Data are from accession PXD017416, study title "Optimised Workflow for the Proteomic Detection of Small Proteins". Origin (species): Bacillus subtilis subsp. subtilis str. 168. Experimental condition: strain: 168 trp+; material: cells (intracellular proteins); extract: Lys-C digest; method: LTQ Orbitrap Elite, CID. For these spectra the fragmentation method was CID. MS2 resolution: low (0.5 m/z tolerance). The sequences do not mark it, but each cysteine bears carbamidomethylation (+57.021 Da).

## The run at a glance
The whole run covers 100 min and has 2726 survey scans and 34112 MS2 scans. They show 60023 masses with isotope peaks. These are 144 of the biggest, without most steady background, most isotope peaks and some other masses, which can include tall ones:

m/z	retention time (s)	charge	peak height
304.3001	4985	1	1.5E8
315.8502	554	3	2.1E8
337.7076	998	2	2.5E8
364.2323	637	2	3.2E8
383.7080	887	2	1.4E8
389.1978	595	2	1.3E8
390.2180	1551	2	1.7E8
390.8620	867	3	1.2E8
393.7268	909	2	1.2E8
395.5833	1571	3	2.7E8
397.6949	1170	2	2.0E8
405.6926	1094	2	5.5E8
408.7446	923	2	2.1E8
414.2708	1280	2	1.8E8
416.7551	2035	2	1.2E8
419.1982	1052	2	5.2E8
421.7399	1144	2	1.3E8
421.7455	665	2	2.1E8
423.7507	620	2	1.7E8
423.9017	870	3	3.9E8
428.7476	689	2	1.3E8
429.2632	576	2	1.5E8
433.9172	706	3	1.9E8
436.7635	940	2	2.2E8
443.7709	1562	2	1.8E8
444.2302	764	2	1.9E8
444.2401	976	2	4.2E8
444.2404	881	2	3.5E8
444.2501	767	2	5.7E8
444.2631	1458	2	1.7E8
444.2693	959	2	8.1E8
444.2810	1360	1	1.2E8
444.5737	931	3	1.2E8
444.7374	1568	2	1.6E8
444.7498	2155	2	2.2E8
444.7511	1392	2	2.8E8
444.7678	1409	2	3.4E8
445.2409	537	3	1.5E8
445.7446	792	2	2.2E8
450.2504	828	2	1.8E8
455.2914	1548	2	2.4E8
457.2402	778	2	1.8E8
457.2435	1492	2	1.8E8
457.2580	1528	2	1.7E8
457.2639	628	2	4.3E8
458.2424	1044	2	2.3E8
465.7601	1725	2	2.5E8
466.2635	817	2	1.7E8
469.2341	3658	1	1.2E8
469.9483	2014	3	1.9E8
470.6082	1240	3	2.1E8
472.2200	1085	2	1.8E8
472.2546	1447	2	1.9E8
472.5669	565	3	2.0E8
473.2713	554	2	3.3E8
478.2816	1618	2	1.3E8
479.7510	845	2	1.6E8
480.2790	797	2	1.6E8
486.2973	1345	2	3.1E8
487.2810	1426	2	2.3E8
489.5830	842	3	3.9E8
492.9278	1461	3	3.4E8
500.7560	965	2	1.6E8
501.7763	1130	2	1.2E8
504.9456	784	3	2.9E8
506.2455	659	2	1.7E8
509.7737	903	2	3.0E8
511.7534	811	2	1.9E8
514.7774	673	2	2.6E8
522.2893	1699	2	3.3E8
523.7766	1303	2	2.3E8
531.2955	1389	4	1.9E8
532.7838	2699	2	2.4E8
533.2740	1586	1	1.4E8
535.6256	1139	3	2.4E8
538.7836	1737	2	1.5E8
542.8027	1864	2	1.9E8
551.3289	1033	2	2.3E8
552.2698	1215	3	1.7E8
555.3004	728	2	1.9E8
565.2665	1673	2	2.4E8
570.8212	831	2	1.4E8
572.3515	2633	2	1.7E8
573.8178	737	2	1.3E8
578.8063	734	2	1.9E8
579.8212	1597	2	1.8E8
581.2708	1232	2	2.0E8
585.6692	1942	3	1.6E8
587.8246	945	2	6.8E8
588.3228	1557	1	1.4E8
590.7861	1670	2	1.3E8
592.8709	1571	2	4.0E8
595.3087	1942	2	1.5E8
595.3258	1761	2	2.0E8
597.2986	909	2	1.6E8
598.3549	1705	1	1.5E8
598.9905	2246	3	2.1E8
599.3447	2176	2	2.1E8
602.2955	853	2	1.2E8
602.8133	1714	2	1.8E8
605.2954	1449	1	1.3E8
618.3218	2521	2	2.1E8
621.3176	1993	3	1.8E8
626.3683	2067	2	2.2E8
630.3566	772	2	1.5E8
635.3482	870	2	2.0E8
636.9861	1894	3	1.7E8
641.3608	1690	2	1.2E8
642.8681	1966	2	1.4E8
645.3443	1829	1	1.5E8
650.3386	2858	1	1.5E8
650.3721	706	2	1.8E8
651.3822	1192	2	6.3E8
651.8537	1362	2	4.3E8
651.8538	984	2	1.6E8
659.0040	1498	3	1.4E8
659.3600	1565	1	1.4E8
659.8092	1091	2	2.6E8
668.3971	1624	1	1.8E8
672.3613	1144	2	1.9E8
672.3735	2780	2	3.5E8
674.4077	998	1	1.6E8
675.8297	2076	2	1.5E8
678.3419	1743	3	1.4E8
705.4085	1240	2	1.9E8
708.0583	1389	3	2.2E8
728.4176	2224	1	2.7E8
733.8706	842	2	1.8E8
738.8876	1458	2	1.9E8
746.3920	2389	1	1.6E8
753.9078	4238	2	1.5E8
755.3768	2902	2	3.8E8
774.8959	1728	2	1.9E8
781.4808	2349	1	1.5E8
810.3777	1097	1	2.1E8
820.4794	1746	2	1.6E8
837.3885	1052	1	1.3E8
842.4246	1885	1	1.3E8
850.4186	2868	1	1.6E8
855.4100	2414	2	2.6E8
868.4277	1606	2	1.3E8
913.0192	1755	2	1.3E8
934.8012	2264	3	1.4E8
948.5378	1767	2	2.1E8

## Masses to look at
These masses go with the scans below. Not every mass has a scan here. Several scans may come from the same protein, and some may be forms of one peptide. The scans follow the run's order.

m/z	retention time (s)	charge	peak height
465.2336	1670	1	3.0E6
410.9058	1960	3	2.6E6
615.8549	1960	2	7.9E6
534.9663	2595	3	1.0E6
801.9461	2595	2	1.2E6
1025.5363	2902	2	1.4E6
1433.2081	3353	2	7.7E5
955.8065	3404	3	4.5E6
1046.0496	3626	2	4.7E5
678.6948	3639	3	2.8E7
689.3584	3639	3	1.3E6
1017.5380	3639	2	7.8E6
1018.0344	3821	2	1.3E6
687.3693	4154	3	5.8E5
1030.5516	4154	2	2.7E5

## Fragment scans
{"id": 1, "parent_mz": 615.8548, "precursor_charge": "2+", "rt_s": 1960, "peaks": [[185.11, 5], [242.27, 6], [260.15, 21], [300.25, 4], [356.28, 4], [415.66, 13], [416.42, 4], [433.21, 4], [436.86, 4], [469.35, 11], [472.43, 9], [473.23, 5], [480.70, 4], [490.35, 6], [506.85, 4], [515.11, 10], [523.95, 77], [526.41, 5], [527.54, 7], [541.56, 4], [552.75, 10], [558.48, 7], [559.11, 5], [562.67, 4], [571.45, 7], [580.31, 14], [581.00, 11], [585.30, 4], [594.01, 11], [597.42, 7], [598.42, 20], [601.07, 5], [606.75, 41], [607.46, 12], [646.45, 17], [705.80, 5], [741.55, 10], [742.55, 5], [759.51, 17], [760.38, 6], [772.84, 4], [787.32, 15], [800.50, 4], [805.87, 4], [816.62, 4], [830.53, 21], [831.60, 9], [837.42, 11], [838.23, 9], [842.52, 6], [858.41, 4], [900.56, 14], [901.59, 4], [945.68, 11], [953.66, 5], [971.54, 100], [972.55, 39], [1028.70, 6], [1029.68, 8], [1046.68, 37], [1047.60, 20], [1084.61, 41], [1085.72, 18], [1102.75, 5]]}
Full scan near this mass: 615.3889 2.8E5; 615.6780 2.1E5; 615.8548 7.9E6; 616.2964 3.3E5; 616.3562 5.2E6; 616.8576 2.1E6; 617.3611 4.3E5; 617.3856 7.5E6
Annotation:
971.54	b9
523.95	y9^2+
1084.61	b10
606.75	precursor-H2O^2+
972.55	b9 iso1
1046.68	y9
260.15	y2
830.53	y7
1047.60	y9 iso1
1085.72	b10 iso1
759.51	y6
646.45	y5
580.31	y10^2+
945.68	y8
741.55	b7
831.60	y7 iso1
1029.68	y9-NH3
1028.70	y9-H2O
842.52	b8
760.38	y6 iso1
242.27	y2-H2O
490.35	y4
953.66	b9-H2O
185.11	b2
585.30	b6
Leading candidate: AITDALRTELK, almost certain

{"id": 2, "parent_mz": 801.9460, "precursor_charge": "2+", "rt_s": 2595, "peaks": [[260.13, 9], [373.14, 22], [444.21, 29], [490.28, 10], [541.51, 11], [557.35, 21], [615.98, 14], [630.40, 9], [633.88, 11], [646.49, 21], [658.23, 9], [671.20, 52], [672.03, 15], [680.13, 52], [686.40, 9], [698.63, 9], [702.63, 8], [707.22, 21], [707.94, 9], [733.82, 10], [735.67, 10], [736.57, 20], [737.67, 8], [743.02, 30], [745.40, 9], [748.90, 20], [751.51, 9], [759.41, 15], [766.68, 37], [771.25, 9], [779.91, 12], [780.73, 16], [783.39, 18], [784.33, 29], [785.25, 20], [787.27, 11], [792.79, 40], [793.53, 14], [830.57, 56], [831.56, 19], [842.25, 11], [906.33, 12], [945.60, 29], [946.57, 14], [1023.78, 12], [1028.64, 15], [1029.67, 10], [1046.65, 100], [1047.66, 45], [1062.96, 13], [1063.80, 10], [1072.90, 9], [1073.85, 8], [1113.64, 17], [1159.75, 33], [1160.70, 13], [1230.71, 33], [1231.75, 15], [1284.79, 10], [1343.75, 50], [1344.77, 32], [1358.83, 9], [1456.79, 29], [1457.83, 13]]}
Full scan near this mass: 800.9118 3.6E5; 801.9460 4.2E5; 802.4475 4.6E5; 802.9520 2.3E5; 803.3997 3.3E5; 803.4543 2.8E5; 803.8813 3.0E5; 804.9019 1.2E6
Against scan 1, the neutral mass is about 372.18 Da heavier. Shared peaks include that scan's y2, y4, y5, y6, y7, y8 and y9. Shifted by that mass: scan 1's b2 to 557.35 (b5 here), b7 to 1113.64 (b10 here), b9 to 1343.75 (b12 here), b10 to 1456.79 (b13 here).
Annotation:
1046.65	y9
830.57	y7
680.13	y12^2+
1343.75	b12
1047.66	y9 iso1
792.79	precursor-H2O^2+
1159.75	y10
1230.71	y11
1344.77	b12 iso1
444.21	b4
945.60	y8
1456.79	b13
373.14	b3
646.49	y5
557.35	b5
736.57	y13^2+
831.56	y7 iso1
1113.64	b10
1028.64	y9-H2O
759.41	y6
1231.75	y11 iso1
946.57	y8 iso1
615.98	y11^2+
1457.83	b13 iso1
1160.70	y10 iso1
1029.67	y9-H2O iso1
490.28	y4
1358.83	y12
260.13	y2
745.40	a7
630.40	a6
Leading candidate: MIQAITDALRTELK, almost certain

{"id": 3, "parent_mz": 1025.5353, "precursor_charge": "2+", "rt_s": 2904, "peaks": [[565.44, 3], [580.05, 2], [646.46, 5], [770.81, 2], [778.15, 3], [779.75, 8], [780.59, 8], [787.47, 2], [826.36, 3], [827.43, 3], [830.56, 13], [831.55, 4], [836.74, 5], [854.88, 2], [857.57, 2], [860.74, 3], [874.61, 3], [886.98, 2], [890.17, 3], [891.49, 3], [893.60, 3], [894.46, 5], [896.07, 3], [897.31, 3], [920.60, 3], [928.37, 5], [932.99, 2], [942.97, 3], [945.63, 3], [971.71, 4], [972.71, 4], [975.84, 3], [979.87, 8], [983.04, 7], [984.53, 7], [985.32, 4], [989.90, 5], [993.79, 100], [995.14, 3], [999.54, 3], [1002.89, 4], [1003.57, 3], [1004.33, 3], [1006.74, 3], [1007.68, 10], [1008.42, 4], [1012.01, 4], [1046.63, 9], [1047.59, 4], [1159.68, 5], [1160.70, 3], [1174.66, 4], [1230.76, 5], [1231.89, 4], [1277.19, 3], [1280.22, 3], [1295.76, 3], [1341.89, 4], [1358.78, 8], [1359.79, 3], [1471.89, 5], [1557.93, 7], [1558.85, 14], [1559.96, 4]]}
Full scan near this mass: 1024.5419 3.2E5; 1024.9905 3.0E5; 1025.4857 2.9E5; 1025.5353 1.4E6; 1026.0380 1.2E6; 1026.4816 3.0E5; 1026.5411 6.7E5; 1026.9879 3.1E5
Compared with scan 2, this peptide measures about 447.18 Da heavier. The peaks in common include that scan's y5, y7, y8, y9, y10, y11 and y12. Moved by the same mass: scan 2's b4 to 891.49 (b8 here).
Annotation:
830.56	y7
1046.63	y9
1358.78	y12
1230.76	y11
646.46	y5
1159.68	y10
1471.89	y13
1047.59	y9 iso1
831.55	y7 iso1
1231.89	y11 iso1
945.63	y8
891.49	b8
1359.79	y12 iso1
1160.70	y10 iso1
Leading candidate: AQMTM(ox)IQAITDALRTELK, more likely than not; else AQM(ox)TMIQAITDALRTELK, less likely
Too few site-determining ions to place the modification firmly.

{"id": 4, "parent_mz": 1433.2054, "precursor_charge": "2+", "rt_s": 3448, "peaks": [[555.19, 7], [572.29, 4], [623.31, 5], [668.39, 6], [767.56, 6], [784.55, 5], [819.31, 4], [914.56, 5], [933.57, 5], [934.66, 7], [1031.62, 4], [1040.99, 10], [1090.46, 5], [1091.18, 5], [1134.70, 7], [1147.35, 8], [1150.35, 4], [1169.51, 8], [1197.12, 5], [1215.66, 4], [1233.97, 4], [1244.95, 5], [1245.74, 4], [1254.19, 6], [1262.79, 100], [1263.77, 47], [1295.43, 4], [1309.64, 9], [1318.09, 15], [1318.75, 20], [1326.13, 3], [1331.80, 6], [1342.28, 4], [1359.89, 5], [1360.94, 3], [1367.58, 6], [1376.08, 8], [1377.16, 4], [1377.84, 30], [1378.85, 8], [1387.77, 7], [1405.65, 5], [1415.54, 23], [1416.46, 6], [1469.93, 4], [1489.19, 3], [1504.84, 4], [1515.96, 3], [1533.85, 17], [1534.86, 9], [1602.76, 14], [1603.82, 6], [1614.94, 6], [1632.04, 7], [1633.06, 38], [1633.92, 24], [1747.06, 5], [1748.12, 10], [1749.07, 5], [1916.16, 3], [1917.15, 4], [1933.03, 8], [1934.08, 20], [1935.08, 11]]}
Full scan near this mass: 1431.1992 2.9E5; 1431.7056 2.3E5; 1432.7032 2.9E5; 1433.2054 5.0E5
Annotation:
1262.79	y12
1263.77	y12 iso1
1633.06	y16
1377.84	y13
1633.92	y16 iso1
1934.08	y19
1533.85	y15
1318.09	y25^2+
1602.76	b15
1935.08	y19 iso1
1040.99	y20^2+
1748.12	y17
1534.86	y15 iso1
1378.85	y13 iso1
1147.35	y22^2+
555.19	b5-NH3
668.39	b6-NH3
1603.82	b15 iso1
1331.80	b12
1614.94	y16-H2O
1749.07	y17 iso1
784.55	b7
914.56	b8-NH3
572.29	b5
1469.93	b14-H2O
1031.62	y9-H2O
1917.15	y19-H2O iso1
1215.66	b11-NH3
1916.16	y19-H2O
1515.96	y15-H2O
Leading candidate: NDENVLVFGEDVGVN(deam)GGVFRATEGLQK isolated at M+1, highly likely

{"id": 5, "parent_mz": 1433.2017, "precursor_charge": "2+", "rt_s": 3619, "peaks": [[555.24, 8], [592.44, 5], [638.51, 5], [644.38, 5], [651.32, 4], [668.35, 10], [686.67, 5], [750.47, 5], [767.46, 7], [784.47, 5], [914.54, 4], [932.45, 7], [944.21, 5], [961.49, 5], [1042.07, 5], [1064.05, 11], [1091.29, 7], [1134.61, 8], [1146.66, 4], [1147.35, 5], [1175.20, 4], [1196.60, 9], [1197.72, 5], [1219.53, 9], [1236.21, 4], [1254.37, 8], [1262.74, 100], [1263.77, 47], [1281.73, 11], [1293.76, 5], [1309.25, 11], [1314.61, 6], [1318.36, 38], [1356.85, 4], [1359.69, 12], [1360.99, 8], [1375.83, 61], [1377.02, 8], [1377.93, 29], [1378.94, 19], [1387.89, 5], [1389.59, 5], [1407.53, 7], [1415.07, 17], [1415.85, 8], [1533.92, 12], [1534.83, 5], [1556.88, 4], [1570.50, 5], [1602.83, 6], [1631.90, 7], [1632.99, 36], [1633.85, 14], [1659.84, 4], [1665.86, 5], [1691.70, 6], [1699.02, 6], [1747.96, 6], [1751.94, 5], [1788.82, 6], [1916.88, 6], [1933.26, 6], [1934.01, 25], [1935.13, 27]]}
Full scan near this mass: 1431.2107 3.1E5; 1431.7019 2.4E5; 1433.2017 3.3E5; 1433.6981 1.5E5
Annotation:
1262.74	y12
1375.83	y26^2+
1263.77	y12 iso1
1318.36	y25^2+
1632.99	y16
1377.93	y13
1935.13	y19 iso1
1934.01	y19
1378.94	y13 iso1
1633.85	y16 iso1
1359.69	b26^2+ or y13-H2O
1533.92	y15
1309.25	y25-H2O^2+
668.35	b6-NH3
1196.60	y23^2+
555.24	b5-NH3
1631.90	a16
767.46	b7-NH3
1602.83	b15
1747.96	y17
1314.61	b12-NH3
1147.35	y22^2+
784.47	b7
1534.83	y15 iso1
914.54	b8-NH3
1659.84	b16
Leading candidate: NDENVLVFGEDVGVN(deam)GGVFRATEGLQK isolated at M+1, more likely than not; else NDEN(deam)VLVFGEDVGVN(deam)GGVFRATEGLQK, less likely; else N(deam)DENVLVFGEDVGVN(deam)GGVFRATEGLQK, less likely

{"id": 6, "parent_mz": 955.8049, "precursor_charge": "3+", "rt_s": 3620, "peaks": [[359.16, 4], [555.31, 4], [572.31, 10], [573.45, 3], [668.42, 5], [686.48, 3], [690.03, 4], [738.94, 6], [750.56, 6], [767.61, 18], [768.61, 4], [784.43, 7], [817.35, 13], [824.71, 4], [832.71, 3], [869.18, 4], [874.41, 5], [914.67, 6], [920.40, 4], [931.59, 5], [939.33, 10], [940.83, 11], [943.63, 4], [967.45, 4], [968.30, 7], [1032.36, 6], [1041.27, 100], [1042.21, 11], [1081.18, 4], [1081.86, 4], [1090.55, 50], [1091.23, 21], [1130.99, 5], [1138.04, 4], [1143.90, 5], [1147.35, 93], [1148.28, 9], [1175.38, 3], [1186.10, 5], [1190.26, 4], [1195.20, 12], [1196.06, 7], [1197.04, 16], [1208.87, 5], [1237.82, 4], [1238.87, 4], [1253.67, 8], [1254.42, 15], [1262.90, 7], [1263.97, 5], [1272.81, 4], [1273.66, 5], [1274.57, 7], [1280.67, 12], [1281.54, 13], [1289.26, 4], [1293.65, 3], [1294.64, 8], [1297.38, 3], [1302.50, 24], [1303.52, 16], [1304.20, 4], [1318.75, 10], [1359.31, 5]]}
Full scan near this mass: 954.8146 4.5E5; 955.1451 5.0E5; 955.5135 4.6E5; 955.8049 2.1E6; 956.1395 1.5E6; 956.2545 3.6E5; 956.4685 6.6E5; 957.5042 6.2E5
Annotation:
1041.27	y20^2+
1147.35	y22^2+
1090.55	y21^2+
767.61	y15^2+
1197.04	y23^2+
817.35	y16^2+
572.31	b5
939.33	y18^2+
1253.67	y24^2+
1262.90	y12
784.43	b7
738.94	y14^2+
931.59	b8
1263.97	y12 iso1
874.41	y17^2+
668.42	b6-NH3
555.31	b5-NH3
359.16	b3
967.45	y19^2+
573.45	b5 iso1
Leading candidate: NDENVLVFGEDVGVN(deam)GGVFRATEGLQK isolated at M+1, highly likely

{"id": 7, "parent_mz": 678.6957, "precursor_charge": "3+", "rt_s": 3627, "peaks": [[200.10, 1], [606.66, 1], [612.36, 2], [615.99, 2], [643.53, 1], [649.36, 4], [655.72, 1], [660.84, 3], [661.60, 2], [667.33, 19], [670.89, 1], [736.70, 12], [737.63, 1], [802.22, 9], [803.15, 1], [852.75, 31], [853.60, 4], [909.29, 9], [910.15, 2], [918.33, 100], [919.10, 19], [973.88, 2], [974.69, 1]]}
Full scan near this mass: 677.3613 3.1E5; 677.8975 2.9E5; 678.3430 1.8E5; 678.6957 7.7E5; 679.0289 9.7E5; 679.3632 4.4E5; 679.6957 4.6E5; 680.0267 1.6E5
Annotation:
918.33	y16^2+
852.75	y15^2+
736.70	y13^2+
802.22	y14^2+
909.29	y16-H2O^2+
200.10	b2
Leading candidate: AQMTMIQAITDALRTELK, highly likely

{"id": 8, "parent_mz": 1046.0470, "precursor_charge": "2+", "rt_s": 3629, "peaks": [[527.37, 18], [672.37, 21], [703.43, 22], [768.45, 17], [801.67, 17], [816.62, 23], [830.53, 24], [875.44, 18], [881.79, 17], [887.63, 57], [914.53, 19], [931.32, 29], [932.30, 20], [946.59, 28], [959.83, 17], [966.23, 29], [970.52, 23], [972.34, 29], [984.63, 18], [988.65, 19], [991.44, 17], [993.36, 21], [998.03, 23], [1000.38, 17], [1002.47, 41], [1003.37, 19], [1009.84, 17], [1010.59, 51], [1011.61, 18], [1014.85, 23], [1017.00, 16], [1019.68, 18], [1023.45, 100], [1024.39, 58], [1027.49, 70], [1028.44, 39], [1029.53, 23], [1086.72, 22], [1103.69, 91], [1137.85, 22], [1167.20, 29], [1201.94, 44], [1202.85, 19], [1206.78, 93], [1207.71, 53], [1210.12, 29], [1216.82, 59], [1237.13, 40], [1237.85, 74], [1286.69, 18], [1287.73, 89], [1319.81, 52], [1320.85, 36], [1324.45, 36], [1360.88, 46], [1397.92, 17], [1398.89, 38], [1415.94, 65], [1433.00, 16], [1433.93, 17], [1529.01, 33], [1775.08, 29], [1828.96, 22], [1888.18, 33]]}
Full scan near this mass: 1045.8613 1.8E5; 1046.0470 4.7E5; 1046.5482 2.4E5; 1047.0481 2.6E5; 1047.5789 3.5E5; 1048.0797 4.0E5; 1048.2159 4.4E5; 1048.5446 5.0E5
Annotation: none
Leading candidate: unknown

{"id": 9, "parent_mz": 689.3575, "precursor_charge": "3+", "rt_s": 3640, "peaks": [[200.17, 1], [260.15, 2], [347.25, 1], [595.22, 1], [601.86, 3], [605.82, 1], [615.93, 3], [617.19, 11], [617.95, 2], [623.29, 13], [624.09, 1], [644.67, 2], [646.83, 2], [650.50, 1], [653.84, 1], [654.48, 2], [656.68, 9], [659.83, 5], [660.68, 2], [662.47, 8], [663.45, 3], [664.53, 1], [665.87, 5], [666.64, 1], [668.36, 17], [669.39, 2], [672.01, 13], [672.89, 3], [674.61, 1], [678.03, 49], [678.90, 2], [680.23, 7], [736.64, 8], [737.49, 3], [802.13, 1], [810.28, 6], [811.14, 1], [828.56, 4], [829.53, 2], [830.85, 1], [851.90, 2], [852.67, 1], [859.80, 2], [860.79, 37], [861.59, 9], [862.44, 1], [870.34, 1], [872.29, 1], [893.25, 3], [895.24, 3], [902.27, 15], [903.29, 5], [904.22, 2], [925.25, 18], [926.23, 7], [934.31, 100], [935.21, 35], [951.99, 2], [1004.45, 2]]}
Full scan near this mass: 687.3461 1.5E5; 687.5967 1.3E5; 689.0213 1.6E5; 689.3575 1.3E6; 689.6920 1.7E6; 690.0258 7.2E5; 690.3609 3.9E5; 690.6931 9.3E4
Annotation:
934.31	y16^2+
860.79	y15^2+
925.25	y16-H2O^2+
623.29	y16^3+
617.19	y16-H2O^3+
736.64	y13^2+
810.28	y14^2+
665.87	y17^3+
615.93	y11^2+
654.48	b12^2+
Leading candidate: AQM(ox)TM(ox)IQAITDALRTELK, almost certain

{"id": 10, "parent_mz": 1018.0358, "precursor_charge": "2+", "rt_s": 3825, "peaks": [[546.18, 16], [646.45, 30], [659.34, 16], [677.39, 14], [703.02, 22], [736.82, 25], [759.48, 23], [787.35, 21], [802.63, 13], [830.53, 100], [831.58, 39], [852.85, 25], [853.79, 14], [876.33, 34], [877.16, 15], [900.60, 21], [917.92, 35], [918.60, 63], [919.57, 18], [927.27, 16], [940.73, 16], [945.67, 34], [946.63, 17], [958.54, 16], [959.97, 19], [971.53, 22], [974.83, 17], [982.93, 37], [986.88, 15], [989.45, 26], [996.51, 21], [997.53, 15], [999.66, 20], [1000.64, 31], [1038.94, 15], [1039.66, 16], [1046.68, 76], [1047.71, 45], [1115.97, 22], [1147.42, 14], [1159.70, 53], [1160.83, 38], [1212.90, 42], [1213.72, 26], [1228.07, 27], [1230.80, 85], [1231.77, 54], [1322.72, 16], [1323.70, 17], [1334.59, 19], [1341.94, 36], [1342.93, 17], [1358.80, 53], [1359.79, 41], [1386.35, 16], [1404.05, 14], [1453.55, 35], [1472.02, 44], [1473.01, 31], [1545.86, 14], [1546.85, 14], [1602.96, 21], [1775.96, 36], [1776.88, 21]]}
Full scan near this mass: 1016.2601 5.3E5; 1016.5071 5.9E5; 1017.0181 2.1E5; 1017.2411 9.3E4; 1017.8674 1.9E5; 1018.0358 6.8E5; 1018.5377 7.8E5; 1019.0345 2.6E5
Against scan 2, this peptide measures about 432.18 Da heavier. Shared peaks include that scan's y5, y6, y7, y8, y9, y10, y11 and y12. Moved by the same mass: scan 2's b4 to 876.33 (b8 here), b5 to 989.45 (b9 here), b10 to 1545.86 (b14 here), b12 to 1775.96 (b16 here).
Annotation:
830.53	y7
1230.80	y11
1046.68	y9
1231.77	y11 iso1
1159.70	y10
1358.80	y12
1047.71	y9 iso1
1472.02	y13
1359.79	y12 iso1
831.58	y7 iso1
1160.83	y10 iso1
982.93	y17^2+
1775.96	b16
917.92	y16^2+
876.33	b8
945.67	y8
1473.01	y13 iso1
646.45	y5
989.45	b9
759.48	y6
971.53	b9-H2O
1602.96	y14
787.35	b7-H2O
1776.88	b16 iso1
946.63	y8 iso1
546.18	b5-H2O
659.34	b6-H2O
877.16	b8 iso1
1545.86	b14
1546.85	b14 iso1
677.39	b6
Leading candidate: AQ(deam)MTMIQAITDALRTELK, about even; else AQMTMIQ(deam)AITDALRTELK, less likely
Too few site-determining ions to place the modification firmly.

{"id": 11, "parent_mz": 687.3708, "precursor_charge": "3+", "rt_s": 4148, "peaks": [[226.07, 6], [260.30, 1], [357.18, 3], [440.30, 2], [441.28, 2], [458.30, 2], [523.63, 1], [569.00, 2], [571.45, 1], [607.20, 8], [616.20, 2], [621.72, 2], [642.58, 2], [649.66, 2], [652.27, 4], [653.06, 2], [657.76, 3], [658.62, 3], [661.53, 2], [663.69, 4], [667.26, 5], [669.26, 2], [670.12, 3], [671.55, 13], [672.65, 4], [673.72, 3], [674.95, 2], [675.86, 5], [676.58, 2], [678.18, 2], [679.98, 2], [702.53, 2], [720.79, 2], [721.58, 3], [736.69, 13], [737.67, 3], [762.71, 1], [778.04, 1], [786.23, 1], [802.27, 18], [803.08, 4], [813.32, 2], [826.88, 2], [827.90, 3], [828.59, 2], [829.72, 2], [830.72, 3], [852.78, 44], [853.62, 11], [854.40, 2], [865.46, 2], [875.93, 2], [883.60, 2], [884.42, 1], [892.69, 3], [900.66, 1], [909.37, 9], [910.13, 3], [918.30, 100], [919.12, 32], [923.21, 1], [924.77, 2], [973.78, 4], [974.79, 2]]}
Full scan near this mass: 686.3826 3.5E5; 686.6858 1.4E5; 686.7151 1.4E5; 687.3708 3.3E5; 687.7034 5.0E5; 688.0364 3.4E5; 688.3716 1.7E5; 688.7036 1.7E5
Compared with scan 7, this peptide measures about 26.03 Da heavier. Shared peaks include that scan's y13^2+, y14^2+, y15^2+ and y16^2+. Shifted by that mass: scan 7's b2 to 226.07.
Annotation:
918.30	y16^2+
852.78	y15^2+
802.27	y14^2+
736.69	y13^2+
909.37	y16-H2O^2+
226.07	b2
357.18	b3
702.53	b6
Leading candidate: (+26)-AQMTMIQAITDALRTELK, more likely than not

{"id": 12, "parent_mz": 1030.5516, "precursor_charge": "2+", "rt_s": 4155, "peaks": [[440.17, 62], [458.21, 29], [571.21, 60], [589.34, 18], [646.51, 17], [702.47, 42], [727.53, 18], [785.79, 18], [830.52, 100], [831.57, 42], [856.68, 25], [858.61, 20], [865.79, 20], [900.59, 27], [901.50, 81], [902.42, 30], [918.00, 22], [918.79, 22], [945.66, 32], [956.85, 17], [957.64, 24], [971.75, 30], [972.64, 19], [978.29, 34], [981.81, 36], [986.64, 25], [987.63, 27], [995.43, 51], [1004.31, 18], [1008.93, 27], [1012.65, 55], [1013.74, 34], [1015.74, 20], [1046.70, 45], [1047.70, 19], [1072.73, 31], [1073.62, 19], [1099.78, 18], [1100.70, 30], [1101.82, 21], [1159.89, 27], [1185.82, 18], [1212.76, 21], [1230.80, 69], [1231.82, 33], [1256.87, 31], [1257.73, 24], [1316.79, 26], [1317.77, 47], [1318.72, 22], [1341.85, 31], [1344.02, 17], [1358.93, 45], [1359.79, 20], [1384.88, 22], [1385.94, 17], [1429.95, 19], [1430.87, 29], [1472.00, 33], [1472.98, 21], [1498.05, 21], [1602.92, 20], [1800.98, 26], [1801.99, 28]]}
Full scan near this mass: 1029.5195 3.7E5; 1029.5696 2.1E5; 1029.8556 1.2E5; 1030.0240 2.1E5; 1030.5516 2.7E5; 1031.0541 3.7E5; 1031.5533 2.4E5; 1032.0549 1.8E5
Relative to scan 2, this peptide measures about 457.21 Da heavier. The peaks in common include that scan's y5, y8, y9, y10, y11 and y12. Shifted by that mass: that scan's b3 to 830.52 (b7 here), b4 to 901.50 (b8 here), b12 to 1800.98 (b16 here).
Annotation:
830.52	b7
901.50	b8
1230.80	y11
1358.93	y12
1046.70	y9
702.47	b6
831.57	b7 iso1
1472.00	y13
1231.82	y11 iso1
945.66	y8
902.42	b8 iso1
458.21	b4
1801.99	b16 iso1
1159.89	y10
1800.98	b16
986.64	a9
957.64	b17^2+
1472.98	y13 iso1
1212.76	b11-H2O or y11-H2O
1359.79	y12 iso1
1602.92	y14
1047.70	y9 iso1
727.53	y13-H2O^2+
589.34	b5
646.51	y5
Leading candidate: (+26)-AQMTMIQAITDALRTELK, highly likely

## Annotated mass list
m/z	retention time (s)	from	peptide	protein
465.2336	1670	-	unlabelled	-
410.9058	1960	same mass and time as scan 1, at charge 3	AITDALRTELK	pdhB
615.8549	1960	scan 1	AITDALRTELK	pdhB
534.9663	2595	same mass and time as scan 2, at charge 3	MIQAITDALRTELK	pdhB
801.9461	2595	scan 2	MIQAITDALRTELK	pdhB
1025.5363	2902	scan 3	AQMTM(ox)IQAITDALRTELK (site uncertain)	pdhB
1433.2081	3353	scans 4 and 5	NDENVLVFGEDVGVN(deam)GGVFRATEGLQK isolated at M+1	pdhB
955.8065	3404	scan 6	NDENVLVFGEDVGVN(deam)GGVFRATEGLQK isolated at M+1	pdhB
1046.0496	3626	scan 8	unlabelled	-
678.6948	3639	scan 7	AQMTMIQAITDALRTELK	pdhB
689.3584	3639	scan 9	AQM(ox)TM(ox)IQAITDALRTELK	pdhB
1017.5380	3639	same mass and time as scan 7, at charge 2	AQMTMIQAITDALRTELK	pdhB
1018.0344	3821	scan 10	AQ(deam)MTMIQAITDALRTELK (uncertain)	pdhB, if the peptide is right
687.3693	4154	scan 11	(+26)-AQMTMIQAITDALRTELK (uncertain)	pdhB, if the peptide is right
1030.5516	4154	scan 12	(+26)-AQMTMIQAITDALRTELK	pdhB

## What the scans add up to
- Scans 1, 2, 3, 4, 6, 7, 9 and 12: 4 peptides of Pyruvate dehydrogenase E1 component subunit beta (pdhB, P21882). These scans cover residues 2-46 of its 325 residues. Scans 5, 10 and 11 may belong here too.